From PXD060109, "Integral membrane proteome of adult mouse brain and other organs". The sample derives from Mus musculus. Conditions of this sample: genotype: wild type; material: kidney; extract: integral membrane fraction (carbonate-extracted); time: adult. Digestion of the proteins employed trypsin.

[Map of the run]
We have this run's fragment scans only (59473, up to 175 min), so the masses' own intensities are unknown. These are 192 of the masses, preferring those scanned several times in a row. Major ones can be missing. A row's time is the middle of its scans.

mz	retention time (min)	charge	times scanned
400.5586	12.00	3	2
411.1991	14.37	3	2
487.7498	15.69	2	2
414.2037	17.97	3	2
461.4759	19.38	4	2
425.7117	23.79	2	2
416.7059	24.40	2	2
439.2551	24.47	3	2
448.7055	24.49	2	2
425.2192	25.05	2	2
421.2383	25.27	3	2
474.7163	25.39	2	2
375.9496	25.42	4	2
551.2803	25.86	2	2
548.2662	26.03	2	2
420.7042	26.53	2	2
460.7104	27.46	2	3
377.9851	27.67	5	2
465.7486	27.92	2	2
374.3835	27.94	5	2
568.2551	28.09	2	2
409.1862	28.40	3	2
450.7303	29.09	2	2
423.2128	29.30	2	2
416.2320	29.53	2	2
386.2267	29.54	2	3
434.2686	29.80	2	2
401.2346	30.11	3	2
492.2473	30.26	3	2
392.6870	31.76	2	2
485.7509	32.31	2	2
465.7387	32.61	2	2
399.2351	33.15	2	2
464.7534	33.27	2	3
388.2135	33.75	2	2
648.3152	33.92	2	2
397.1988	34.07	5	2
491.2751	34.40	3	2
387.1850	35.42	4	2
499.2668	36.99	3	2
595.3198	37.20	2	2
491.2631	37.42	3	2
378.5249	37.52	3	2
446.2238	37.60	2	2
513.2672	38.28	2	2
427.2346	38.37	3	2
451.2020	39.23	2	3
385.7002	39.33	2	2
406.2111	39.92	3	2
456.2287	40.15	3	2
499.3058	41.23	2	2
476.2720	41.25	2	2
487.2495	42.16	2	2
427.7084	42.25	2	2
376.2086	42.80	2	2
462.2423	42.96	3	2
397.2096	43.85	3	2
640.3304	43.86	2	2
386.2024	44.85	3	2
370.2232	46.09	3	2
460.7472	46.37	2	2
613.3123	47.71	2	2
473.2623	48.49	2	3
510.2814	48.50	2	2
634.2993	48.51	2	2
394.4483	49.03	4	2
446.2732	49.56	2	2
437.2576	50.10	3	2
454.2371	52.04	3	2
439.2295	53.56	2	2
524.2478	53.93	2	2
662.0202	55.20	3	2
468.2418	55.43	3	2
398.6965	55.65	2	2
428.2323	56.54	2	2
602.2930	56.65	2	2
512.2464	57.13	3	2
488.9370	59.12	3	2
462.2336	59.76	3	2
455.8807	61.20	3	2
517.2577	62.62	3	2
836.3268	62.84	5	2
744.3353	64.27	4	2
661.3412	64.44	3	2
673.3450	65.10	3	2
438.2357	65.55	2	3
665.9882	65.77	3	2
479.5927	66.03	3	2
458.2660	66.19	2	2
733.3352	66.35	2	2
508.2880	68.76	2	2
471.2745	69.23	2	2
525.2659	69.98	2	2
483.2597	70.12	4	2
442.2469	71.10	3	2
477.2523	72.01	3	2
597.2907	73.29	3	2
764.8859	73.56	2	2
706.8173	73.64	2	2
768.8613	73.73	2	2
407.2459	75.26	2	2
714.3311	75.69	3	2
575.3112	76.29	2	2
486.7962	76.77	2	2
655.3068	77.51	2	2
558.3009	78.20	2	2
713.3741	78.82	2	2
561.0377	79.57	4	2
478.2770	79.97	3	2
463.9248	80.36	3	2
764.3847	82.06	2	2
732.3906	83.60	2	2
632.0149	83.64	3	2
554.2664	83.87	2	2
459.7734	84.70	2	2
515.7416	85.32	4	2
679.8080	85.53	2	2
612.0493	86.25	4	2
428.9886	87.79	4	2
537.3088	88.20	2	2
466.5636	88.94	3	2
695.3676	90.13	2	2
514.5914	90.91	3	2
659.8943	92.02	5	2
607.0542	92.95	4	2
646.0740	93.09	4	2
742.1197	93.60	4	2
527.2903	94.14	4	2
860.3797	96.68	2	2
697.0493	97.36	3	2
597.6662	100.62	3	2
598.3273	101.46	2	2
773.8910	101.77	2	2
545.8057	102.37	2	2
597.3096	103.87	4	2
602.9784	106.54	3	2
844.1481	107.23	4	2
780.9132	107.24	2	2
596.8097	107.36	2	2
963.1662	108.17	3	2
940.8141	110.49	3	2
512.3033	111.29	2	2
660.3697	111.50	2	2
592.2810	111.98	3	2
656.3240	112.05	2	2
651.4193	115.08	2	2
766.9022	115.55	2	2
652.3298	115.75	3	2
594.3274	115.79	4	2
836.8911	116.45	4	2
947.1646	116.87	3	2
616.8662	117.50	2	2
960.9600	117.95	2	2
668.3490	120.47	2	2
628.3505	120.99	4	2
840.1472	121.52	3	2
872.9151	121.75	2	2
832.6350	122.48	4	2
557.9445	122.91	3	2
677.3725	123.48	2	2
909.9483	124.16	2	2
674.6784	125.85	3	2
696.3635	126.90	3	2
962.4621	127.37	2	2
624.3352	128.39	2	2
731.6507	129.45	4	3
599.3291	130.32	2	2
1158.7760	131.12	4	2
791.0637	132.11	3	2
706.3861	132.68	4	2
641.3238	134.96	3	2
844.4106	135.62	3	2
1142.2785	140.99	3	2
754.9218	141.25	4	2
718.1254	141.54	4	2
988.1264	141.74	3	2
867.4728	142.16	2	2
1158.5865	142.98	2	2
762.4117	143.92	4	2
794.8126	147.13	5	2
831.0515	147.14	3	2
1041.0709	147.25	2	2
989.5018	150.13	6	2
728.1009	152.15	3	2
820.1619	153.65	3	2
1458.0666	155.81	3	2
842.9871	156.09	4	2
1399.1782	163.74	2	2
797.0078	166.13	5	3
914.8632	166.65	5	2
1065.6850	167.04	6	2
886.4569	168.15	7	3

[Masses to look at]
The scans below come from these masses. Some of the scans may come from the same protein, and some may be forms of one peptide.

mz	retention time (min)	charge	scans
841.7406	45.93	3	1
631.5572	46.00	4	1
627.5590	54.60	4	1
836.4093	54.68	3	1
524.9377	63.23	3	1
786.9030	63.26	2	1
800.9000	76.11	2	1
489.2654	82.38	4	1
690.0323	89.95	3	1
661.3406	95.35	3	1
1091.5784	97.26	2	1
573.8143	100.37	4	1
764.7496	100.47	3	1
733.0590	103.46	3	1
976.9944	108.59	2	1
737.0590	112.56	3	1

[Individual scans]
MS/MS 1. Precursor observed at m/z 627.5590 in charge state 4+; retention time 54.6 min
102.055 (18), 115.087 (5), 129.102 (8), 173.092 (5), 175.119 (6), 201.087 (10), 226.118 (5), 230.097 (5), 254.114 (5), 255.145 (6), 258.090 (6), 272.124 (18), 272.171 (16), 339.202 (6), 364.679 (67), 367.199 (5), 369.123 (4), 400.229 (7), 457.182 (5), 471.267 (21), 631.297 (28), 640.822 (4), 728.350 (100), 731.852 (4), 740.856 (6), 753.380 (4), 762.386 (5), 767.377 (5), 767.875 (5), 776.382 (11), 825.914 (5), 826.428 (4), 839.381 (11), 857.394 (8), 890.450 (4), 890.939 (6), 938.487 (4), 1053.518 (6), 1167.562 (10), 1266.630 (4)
Top hit: EAALNDKKPGPGMNGAVEPC[+57.0215]AQPR
Confidence: 0.90
Protein: Na(+)/H(+) exchange regulatory cofactor NHE-RF3 (Pdzk1, Q9JIL4)
Labelled peaks: 102.06 is a1, 173.09 is a2, 175.12 is y1, 201.09 is b2, 226.12 is internal QP, 230.10 is internal PC[+57.0215]-CO, 254.11 is b3-H2O, 255.15 is y2-NH3, 258.09 is internal PC[+57.0215], 272.12 is b3, 272.17 is y2, 364.68 is y6^2+, 367.20 is b4-H2O, 400.23 is y3, 457.18 is internal PC[+57.0215]AQ, 471.27 is y4, 631.30 is y5, 728.35 is y6, 731.85 is b15-H2O^2+, 740.86 is b15^2+, 767.38 is b16-H2O^2+, 767.88 is b16-NH3^2+, 776.38 is b16^2+, 825.91 is b17^2+, 839.38 is y7-H2O, 857.39 is y7

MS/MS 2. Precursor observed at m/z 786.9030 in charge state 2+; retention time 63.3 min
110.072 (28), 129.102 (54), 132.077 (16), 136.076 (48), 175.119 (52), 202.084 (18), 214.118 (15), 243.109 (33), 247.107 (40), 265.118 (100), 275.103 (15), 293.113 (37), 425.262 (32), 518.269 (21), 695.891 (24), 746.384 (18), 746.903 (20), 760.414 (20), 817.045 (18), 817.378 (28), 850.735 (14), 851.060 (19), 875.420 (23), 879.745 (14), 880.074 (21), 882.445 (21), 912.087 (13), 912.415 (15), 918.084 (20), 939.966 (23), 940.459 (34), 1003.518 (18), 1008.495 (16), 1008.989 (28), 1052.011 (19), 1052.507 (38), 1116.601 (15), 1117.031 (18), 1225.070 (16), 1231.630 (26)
Top hit: NQVDLKELDQSQR
Confidence: 0.99
Protein: Na(+)/H(+) exchange regulatory cofactor NHE-RF3 (Pdzk1, Q9JIL4)
Labelled peaks: 175.12 is y1, 243.11 is b2, 518.27 is y4, 746.38 is y6, 875.42 is y7, 1003.52 is y8, 1116.60 is y9, 1231.63 is y10

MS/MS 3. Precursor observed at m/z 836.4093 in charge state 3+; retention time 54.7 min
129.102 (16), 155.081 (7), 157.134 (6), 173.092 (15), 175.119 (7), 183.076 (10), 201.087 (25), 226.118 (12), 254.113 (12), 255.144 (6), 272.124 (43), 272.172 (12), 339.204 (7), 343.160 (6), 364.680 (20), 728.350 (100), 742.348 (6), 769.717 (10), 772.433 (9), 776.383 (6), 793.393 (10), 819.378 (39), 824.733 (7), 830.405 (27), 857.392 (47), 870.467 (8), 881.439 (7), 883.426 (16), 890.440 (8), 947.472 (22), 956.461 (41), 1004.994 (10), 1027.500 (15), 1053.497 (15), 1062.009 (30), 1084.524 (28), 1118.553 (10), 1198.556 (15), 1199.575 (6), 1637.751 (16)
Same neutral mass as scan 1, at another charge and at about the same time. Shared peaks include scan 1's b2, b3, b16^2+, y1, y2, y6, y6^2+ and y7.
Top hit: EAALNDKKPGPGMNGAVEPC[+57.0215]AQPR
Confidence: 0.99
Protein: Na(+)/H(+) exchange regulatory cofactor NHE-RF3 (Pdzk1, Q9JIL4)
Labelled peaks: 155.08 is internal PG, 173.09 is a2, 175.12 is y1, 183.08 is b2-H2O, 201.09 is b2, 226.12 is internal QP, 254.11 is b3-H2O, 255.14 is y2-NH3, 272.12 is b3, 272.17 is y2, 343.16 is internal LND, 364.68 is y6^2+, 728.35 is y6, 742.35 is y14^2+, 769.72 is y22^3+, 776.38 is b16^2+, 793.39 is y23^3+, 819.38 is y16^2+, 830.41 is precursor-H2O^3+, 857.39 is y7, 870.47 is b8, 881.44 is b18-H2O^2+, 883.43 is y17^2+, 890.44 is b18^2+, 947.47 is y18^2+, 956.46 is y8, 1004.99 is y19^2+, 1027.50 is y9, 1053.50 is y20-NH3^2+, 1062.01 is y20^2+, 1084.52 is y10, 1118.55 is y21^2+, 1198.56 is y11, 1637.75 is y16

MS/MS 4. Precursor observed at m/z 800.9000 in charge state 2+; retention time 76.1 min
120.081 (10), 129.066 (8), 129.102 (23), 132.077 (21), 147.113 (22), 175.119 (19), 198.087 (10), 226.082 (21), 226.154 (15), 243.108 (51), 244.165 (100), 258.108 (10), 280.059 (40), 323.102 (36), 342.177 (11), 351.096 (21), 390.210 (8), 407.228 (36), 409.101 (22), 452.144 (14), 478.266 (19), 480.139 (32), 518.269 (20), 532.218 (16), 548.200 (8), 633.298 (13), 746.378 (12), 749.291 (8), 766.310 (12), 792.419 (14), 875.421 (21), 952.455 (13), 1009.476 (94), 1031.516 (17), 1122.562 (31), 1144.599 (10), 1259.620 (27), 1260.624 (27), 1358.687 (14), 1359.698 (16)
Relative to scan 2, this peptide measures about 27.99 Da heavier. Shared peaks include that scan's b2, y1, y4, y6 and y7. Moved by the same mass: scan 2's y8 to 1031.52, y9 to 1144.60, y10 to 1259.62.
Top hit: NQVDLK[+27.9949]ELDQSQR
Confidence: 0.90
Protein: Na(+)/H(+) exchange regulatory cofactor NHE-RF3 (Pdzk1, Q9JIL4)
Labelled peaks: 175.12 is y1, 226.08 is b2-NH3, 243.11 is b2, 342.18 is b3, 390.21 is y3, 518.27 is y4, 633.30 is y5, 746.38 is y6, 875.42 is y7, 1031.52 is y8, 1144.60 is y9, 1259.62 is y10, 1260.62 is y10 iso1, 1358.69 is y11, 1359.70 is y11 iso1

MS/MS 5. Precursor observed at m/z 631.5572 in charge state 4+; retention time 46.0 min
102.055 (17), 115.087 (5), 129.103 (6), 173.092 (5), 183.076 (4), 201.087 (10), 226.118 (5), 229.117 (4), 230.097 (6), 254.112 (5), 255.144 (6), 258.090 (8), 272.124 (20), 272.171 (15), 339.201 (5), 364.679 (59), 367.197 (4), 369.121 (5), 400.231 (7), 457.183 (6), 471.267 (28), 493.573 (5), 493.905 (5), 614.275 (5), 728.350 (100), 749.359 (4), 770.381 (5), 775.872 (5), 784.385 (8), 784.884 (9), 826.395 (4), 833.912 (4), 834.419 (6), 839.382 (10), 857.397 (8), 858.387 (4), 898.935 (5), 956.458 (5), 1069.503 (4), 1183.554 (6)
Compared with scan 1, this peptide measures about 15.99 Da heavier. Recurring here: that scan's b2, b3, y2, y3, y4, y6, y6^2+ and y7. Moved by the same mass, divided by the ion's charge: that scan's b16^2+ to 784.39, b17^2+ to 833.91.
Top hit: EAALNDKKPGPGM[+15.9949]NGAVEPC[+57.0215]AQPR
Confidence: 0.90
Protein: Na(+)/H(+) exchange regulatory cofactor NHE-RF3 (Pdzk1, Q9JIL4)
Labelled peaks: 102.06 is a1, 173.09 is a2, 183.08 is b2-H2O, 201.09 is b2, 226.12 is internal QP, 229.12 is internal VE, 230.10 is internal PC[+57.0215]-CO, 254.11 is b3-H2O, 255.14 is y2-NH3, 258.09 is internal PC[+57.0215], 272.12 is b3, 272.17 is y2, 364.68 is y6^2+, 367.20 is b4-H2O, 400.23 is y3, 457.18 is internal PC[+57.0215]AQ, 471.27 is y4, 614.28 is b6, 728.35 is y6, 775.87 is b16-NH3^2+, 784.39 is b16^2+, 784.88 is b16^2+ iso1, 833.91 is b17^2+, 834.42 is b17^2+ iso1, 839.38 is y7-H2O, 857.40 is y7, 956.46 is y8

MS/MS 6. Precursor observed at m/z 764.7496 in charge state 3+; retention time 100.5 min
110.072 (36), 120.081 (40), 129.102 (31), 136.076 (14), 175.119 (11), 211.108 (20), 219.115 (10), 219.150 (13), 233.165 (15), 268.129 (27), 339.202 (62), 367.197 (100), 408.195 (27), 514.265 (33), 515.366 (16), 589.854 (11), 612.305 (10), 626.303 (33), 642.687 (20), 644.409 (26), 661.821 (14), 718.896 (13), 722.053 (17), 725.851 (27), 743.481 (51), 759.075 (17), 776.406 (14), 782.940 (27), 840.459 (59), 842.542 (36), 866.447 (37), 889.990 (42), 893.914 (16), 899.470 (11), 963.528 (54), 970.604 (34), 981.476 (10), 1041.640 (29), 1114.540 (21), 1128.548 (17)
Top hit: IN[-17.0265]GVFVDKEEHAQVVELVRK
Confidence: 0.70
Protein: Na(+)/H(+) exchange regulatory cofactor NHE-RF3 (Pdzk1, Q9JIL4), if the peptide is right
Labelled peaks: 110.07 is Imm-H, 120.08 is Imm-F, 129.10 is y1-H2O, 211.11 is b2, 268.13 is b3, 339.20 is a4, 367.20 is b4, 514.27 is b5, 515.37 is y4, 589.85 is y10^2+, 626.30 is b11^2+, 644.41 is y5, 661.82 is b12^2+, 718.90 is y12^2+, 725.85 is b13^2+, 743.48 is y6, 759.08 is precursor-NH3^3+, 782.94 is y13^2+, 840.46 is y14^2+, 842.54 is y7, 889.99 is y15^2+, 963.53 is y16^2+, 970.60 is y8, 1041.64 is y9, 1114.54 is b10

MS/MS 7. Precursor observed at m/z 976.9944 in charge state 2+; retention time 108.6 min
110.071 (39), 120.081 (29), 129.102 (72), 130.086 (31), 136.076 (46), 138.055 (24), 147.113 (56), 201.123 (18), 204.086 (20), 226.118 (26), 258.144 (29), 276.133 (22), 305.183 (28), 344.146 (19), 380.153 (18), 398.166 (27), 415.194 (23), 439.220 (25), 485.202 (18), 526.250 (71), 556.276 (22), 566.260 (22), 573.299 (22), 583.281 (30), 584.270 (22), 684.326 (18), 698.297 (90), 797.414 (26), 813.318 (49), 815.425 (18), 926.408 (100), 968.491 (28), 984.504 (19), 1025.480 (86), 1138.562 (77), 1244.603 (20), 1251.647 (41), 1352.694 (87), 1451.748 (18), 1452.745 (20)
Top hit: K[+27.9949]SGNSVTLLVLDGDSYEK
Confidence: 0.50
Next best: [+27.9949]-KSGNSVTLLVLDGDSYEK (confidence 0.35)
Protein: Na(+)/H(+) exchange regulatory cofactor NHE-RF3 (Pdzk1, Q9JIL4)
Labelled peaks for the first candidate: 129.10 is a1, 130.09 is y1-NH3, 136.08 is Imm-Y, 147.11 is y1, 201.12 is internal VT, 226.12 is b2-H2O, 258.14 is y2-H2O, 398.17 is b4-NH3, 415.19 is b4, 439.22 is y3, 485.20 is b5-NH3, 526.25 is y4, 583.28 is b6-H2O, 584.27 is b6-NH3, 684.33 is b7-H2O, 698.30 is y6, 797.41 is b8-H2O, 813.32 is y7, 815.43 is b8, 926.41 is y8, 1025.48 is y9, 1138.56 is y10, 1251.65 is y11, 1352.69 is y12

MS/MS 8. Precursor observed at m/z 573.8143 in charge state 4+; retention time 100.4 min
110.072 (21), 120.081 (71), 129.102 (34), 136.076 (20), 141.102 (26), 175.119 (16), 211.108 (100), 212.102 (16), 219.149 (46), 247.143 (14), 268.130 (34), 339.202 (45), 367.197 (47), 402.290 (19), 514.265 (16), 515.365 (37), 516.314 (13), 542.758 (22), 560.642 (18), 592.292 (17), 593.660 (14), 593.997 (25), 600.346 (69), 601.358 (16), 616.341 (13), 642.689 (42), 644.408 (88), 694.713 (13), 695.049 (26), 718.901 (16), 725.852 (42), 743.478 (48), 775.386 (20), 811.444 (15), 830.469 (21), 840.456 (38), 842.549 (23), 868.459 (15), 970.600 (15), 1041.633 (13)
Top hit: IN[-17.0265]GVFVDKEEHAQVVELVRK
Confidence: 0.75
Protein: Na(+)/H(+) exchange regulatory cofactor NHE-RF3 (Pdzk1, Q9JIL4), if the peptide is right
Labelled peaks: 110.07 is Imm-H, 120.08 is Imm-F, 129.10 is y1-H2O, 211.11 is b2, 219.15 is internal VF-CO, 247.14 is internal VF, 268.13 is b3, 339.20 is a4, 367.20 is b4, 514.27 is b5, 515.37 is y4, 560.64 is y14^3+, 593.66 is y15^3+, 594.00 is y15^3+ iso1, 642.69 is y16^3+, 644.41 is y5, 694.71 is y18^3+, 695.05 is y18^3+ iso1, 718.90 is y12^2+, 725.85 is b13^2+, 743.48 is y6, 775.39 is b14^2+, 840.46 is y14^2+, 842.55 is y7, 970.60 is y8, 1041.63 is y9

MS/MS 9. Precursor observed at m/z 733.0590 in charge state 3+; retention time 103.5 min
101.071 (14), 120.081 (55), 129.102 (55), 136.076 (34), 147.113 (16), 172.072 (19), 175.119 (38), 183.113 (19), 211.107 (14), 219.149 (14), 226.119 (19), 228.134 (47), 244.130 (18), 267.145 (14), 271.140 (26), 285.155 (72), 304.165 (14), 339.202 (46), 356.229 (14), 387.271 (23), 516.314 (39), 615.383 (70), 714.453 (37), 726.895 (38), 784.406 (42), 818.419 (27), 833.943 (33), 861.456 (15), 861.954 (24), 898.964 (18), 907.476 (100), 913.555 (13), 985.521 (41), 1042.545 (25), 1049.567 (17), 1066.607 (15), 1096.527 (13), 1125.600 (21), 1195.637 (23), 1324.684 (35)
Top hit: INGVFVDKEEH[+15.9949]AQVVELVR
Confidence: 0.90
Protein: Na(+)/H(+) exchange regulatory cofactor NHE-RF3 (Pdzk1, Q9JIL4)
Labelled peaks: 101.07 is Imm-Q, 120.08 is Imm-F, 172.07 is internal NG, 175.12 is y1, 211.11 is b2-NH3, 228.13 is b2, 244.13 is internal DK, 267.15 is b3-H2O, 271.14 is internal NGV, 285.16 is b3, 304.17 is internal GVF, 387.27 is y3, 516.31 is y4, 615.38 is y5, 714.45 is y6, 726.90 is y12^2+, 784.41 is y13^2+, 833.94 is y14^2+, 898.96 is y15-NH3^2+, 907.48 is y15^2+, 913.56 is y8, 985.52 is y17^2+, 1042.55 is y18^2+, 1049.57 is y9-NH3, 1066.61 is y9, 1195.64 is y10, 1324.68 is y11

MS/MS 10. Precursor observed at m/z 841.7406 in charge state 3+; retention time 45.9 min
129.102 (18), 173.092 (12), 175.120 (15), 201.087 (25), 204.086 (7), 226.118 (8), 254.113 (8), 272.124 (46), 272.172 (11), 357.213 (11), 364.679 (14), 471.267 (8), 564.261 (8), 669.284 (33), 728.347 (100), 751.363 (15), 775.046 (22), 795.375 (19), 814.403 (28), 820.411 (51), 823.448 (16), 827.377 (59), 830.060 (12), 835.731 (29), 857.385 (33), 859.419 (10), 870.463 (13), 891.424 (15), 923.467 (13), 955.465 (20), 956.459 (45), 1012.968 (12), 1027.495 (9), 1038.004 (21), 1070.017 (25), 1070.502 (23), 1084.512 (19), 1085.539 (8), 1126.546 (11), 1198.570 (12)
Same neutral mass as scan 5, at another charge and at about the same time. The peaks in common include scan 5's b2, b3, y2, y4, y6, y6^2+, y7 and y8.
Top hit: EAALNDKKPGPGM[+15.9949]NGAVEPC[+57.0215]AQPR
Confidence: 0.99
Protein: Na(+)/H(+) exchange regulatory cofactor NHE-RF3 (Pdzk1, Q9JIL4)
Labelled peaks: 173.09 is a2, 175.12 is y1, 201.09 is b2, 226.12 is internal QP, 254.11 is b3-H2O, 272.12 is b3, 272.17 is y2, 364.68 is y6^2+, 471.27 is y4, 728.35 is y6, 751.36 is y21^3+, 775.05 is y22^3+, 795.38 is y16-CH4SO^2+, 820.41 is precursor-CH4SO^3+, 827.38 is y16^2+, 835.73 is precursor-H2O^3+, 857.39 is y7, 859.42 is y17-CH4SO^2+, 870.46 is b8, 891.42 is y17^2+, 923.47 is y18-CH4SO^2+, 955.47 is y18^2+, 956.46 is y8, 1012.97 is y19^2+, 1027.50 is y9, 1038.00 is y20-CH4SO^2+, 1070.02 is y20^2+, 1084.51 is y10, 1126.55 is b22^2+, 1198.57 is y11

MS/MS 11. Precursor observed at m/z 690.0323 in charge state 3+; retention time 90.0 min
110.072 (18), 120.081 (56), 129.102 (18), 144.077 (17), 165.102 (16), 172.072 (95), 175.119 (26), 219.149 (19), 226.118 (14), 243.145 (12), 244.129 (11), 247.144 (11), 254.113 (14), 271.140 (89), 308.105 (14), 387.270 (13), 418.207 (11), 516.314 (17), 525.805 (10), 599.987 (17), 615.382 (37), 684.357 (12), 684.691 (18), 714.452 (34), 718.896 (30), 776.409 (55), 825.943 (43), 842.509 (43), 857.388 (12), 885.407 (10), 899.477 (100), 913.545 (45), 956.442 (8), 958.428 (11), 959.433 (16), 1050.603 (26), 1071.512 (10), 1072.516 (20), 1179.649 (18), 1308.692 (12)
Against scan 9, the neutral mass is about 129.08 Da lighter. Shared peaks include scan 9's y1, y3, y4, y5, y6 and y8.
Top hit: NGVFVDKEEHAQVVELVR
Confidence: 0.99
Protein: Na(+)/H(+) exchange regulatory cofactor NHE-RF3 (Pdzk1, Q9JIL4)
Labelled peaks: 110.07 is Imm-H, 120.08 is Imm-F, 144.08 is a2, 172.07 is b2, 175.12 is y1, 219.15 is internal VF-CO, 243.15 is a3, 244.13 is internal DK, 247.14 is internal VF, 254.11 is b3-NH3, 271.14 is b3, 387.27 is y3, 418.21 is b4, 516.31 is y4, 525.81 is y9^2+, 599.99 is y15^3+, 615.38 is y5, 684.36 is precursor-NH3^3+, 684.69 is precursor-NH3^3+ iso1, 714.45 is y6, 718.90 is y12^2+, 776.41 is y13^2+, 825.94 is y14^2+, 842.51 is y7, 899.48 is y15^2+, 913.55 is y8, 1050.60 is y9, 1179.65 is y10, 1308.69 is y11

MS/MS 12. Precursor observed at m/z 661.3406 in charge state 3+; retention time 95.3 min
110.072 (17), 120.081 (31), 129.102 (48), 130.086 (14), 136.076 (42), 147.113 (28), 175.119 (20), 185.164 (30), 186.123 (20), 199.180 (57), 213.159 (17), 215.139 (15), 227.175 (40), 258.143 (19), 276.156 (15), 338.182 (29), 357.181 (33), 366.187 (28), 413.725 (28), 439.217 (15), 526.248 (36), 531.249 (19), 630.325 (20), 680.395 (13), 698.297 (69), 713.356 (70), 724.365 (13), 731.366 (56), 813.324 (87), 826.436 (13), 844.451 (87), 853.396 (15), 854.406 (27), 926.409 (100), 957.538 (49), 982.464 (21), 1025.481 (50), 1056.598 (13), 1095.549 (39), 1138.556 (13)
Top hit: [+57.0215]-KSGNSVTLLVLDGDSYEK
Confidence: 0.45
Next best: K[+57.0215]SGNSVTLLVLDGDSYEK (confidence 0.40)
Protein: Na(+)/H(+) exchange regulatory cofactor NHE-RF3 (Pdzk1, Q9JIL4)
Labelled peaks for the first candidate: 129.10 is y1-H2O, 130.09 is y1-NH3, 136.08 is Imm-Y, 147.11 is y1, 185.16 is internal LV-CO, 186.12 is b1, 199.18 is internal LL-CO, 213.16 is internal LV, 215.14 is internal TL, 227.18 is internal LL, 258.14 is y2-H2O, 276.16 is y2, 357.18 is b7-H2O^2+, 366.19 is b7^2+, 413.73 is b8-H2O^2+, 439.22 is y3, 526.25 is y4, 531.25 is b5, 630.33 is b6, 698.30 is y6, 713.36 is b7-H2O, 731.37 is b7, 813.32 is y7, 826.44 is b8-H2O, 844.45 is b8, 926.41 is y8, 957.54 is b9, 1025.48 is y9, 1056.60 is b10, 1138.56 is y10

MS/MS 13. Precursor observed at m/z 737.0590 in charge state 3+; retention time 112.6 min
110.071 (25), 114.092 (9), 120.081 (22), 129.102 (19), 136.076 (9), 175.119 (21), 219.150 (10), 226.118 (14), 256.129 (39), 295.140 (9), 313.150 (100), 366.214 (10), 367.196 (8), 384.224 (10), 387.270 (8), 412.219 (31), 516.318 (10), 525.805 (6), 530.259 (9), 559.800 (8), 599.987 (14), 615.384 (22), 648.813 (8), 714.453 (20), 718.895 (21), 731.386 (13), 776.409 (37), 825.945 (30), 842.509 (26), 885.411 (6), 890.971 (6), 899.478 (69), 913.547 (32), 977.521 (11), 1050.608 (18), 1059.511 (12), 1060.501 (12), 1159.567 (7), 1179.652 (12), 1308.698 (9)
Against scan 9, this peptide measures about 12.00 Da heavier. Shared peaks include that scan's y1, y3, y4, y5, y6 and y8.
Top hit: [+27.9949]-INGVFVDKEEHAQVVELVR
Confidence: 0.85
Protein: Na(+)/H(+) exchange regulatory cofactor NHE-RF3 (Pdzk1, Q9JIL4)
Labelled peaks: 110.07 is Imm-H, 114.09 is a1, 120.08 is Imm-F, 175.12 is y1, 256.13 is b2, 295.14 is b3-H2O, 313.15 is b3, 384.22 is a4, 387.27 is y3, 412.22 is b4, 516.32 is y4, 525.81 is y9^2+, 615.38 is y5, 648.81 is b11^2+, 714.45 is y6, 718.90 is y12^2+, 731.39 is precursor-NH3^3+, 776.41 is y13^2+, 825.95 is y14^2+, 842.51 is y7, 890.97 is y15-NH3^2+, 899.48 is y15^2+, 913.55 is y8, 977.52 is y17^2+, 1050.61 is y9, 1159.57 is b10, 1179.65 is y10, 1308.70 is y11

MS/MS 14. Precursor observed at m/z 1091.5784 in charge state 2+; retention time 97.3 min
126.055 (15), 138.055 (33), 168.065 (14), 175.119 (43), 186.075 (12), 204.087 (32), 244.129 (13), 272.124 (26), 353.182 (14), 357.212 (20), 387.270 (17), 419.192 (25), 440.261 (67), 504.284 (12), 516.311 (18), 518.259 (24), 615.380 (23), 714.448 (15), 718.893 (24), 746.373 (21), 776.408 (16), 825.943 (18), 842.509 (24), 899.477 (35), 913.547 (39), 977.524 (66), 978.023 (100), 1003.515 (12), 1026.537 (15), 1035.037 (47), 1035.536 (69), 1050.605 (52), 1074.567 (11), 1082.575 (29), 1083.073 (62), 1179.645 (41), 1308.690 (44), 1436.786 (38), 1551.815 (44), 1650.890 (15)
Against scan 9, the neutral mass is about 15.01 Da lighter. Shared peaks include scan 9's y1, y3, y4, y5, y6 and y8. Shifted by that mass, divided by the ion's charge: that scan's y18^2+ to 1035.04.
Top hit: IN[+0.9840]GVFVDKEEHAQVVELVR
Confidence: 0.98
Protein: Na(+)/H(+) exchange regulatory cofactor NHE-RF3 (Pdzk1, Q9JIL4)
Labelled peaks: 175.12 is y1, 244.13 is internal DK, 272.12 is internal N[+0.9840]GV, 387.27 is y3, 419.19 is internal N[+0.9840]GVF, 516.31 is y4, 615.38 is y5, 714.45 is y6, 718.89 is y12^2+, 746.37 is b7, 776.41 is y13^2+, 825.94 is y14^2+, 842.51 is y7, 899.48 is y15^2+, 913.55 is y8, 977.52 is y17^2+, 978.02 is y17^2+ iso1, 1003.52 is b9, 1035.04 is y18^2+, 1035.54 is y18^2+ iso1, 1050.61 is y9, 1082.58 is precursor-H2O^2+, 1083.07 is precursor-NH3^2+, 1179.65 is y10, 1308.69 is y11, 1436.79 is y12, 1551.82 is y13, 1650.89 is y14

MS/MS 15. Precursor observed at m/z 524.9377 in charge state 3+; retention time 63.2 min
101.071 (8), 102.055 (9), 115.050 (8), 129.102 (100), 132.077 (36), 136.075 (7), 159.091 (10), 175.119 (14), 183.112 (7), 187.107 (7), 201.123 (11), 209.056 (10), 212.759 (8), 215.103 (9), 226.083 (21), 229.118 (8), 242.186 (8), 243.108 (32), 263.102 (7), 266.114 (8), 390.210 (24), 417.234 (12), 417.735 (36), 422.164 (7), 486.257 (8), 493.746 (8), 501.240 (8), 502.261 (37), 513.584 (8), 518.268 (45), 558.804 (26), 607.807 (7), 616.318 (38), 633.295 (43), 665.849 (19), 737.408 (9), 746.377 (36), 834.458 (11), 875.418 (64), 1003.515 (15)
Same neutral mass as scan 2, in a different charge state and at about the same time. The peaks in common include that scan's b2, y1, y4, y6, y7 and y8.
Top hit: NQVDLKELDQSQR
Confidence: 0.99
Protein: Na(+)/H(+) exchange regulatory cofactor NHE-RF3 (Pdzk1, Q9JIL4)
Labelled peaks: 101.07 is Imm-Q, 102.06 is Imm-E, 175.12 is y1, 187.11 is internal VD-CO, 201.12 is internal DL-CO, 215.10 is internal VD, 226.08 is b2-NH3, 229.12 is internal DL, 242.19 is internal LK, 243.11 is b2, 390.21 is y3, 486.26 is internal DLKE, 493.75 is y8-NH3^2+, 501.24 is y4-NH3, 502.26 is y8^2+, 518.27 is y4, 558.80 is y9^2+, 607.81 is y10-NH3^2+, 616.32 is y10^2+, 633.30 is y5, 665.85 is y11^2+, 746.38 is y6, 875.42 is y7, 1003.52 is y8

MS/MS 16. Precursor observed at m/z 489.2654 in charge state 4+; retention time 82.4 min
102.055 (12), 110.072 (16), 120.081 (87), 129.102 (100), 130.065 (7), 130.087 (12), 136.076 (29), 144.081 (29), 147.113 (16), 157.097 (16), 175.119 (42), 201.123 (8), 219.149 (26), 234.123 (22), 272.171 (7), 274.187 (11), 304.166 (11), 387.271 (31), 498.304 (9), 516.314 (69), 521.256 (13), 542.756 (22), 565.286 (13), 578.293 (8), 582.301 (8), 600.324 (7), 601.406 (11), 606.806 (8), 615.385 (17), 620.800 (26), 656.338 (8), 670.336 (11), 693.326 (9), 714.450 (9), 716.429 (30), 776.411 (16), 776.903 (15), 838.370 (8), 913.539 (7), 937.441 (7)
Compared with scan 11, the neutral mass is about 114.04 Da lighter. Recurring here: scan 11's y1, y3, y4, y5, y6, y8 and y13^2+. Moved by the same mass: scan 11's b3 to 157.10 (b2 here), b4 to 304.17 (b3 here).
Top hit: GVFVDKEEHAQVVELVR
Confidence: 0.99
Protein: Na(+)/H(+) exchange regulatory cofactor NHE-RF3 (Pdzk1, Q9JIL4)
Labelled peaks: 102.06 is Imm-E, 110.07 is Imm-H, 120.08 is Imm-F, 129.10 is a2, 157.10 is b2, 175.12 is y1, 274.19 is y2, 304.17 is b3, 387.27 is y3, 498.30 is y4-H2O, 516.31 is y4, 521.26 is b9^2+, 615.39 is y5, 620.80 is b11^2+, 670.34 is b12^2+, 714.45 is y6, 776.41 is y13^2+, 913.54 is y8

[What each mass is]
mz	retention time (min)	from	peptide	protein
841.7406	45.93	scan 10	EAALNDKKPGPGM[+15.9949]NGAVEPC[+57.0215]AQPR	Pdzk1
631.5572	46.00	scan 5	EAALNDKKPGPGM[+15.9949]NGAVEPC[+57.0215]AQPR	Pdzk1
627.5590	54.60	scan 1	EAALNDKKPGPGMNGAVEPC[+57.0215]AQPR	Pdzk1
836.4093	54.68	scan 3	EAALNDKKPGPGMNGAVEPC[+57.0215]AQPR	Pdzk1
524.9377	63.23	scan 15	NQVDLKELDQSQR	Pdzk1
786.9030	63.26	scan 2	NQVDLKELDQSQR	Pdzk1
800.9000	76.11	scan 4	NQVDLK[+27.9949]ELDQSQR	Pdzk1
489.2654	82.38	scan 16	GVFVDKEEHAQVVELVR	Pdzk1
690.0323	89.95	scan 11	NGVFVDKEEHAQVVELVR	Pdzk1
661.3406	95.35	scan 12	[+57.0215]-KSGNSVTLLVLDGDSYEK (site uncertain)	Pdzk1
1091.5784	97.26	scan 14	IN[+0.9840]GVFVDKEEHAQVVELVR	Pdzk1
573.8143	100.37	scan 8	IN[-17.0265]GVFVDKEEHAQVVELVRK (uncertain)	Pdzk1, if the peptide is right
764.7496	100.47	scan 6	IN[-17.0265]GVFVDKEEHAQVVELVRK (uncertain)	Pdzk1, if the peptide is right
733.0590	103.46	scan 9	INGVFVDKEEH[+15.9949]AQVVELVR	Pdzk1
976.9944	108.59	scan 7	K[+27.9949]SGNSVTLLVLDGDSYEK (site uncertain)	Pdzk1
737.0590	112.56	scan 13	[+27.9949]-INGVFVDKEEHAQVVELVR	Pdzk1

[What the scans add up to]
- Scans 1, 2, 3, 4, 5, 7, 9, 10, 11, 12, 13, 14, 15 and 16: 6 peptides of Na(+)/H(+) exchange regulatory cofactor NHE-RF3 (Pdzk1, Q9JIL4). These scans cover residues 58-94 and 98-134 of its 519 residues. Scans 6 and 8 may belong here too.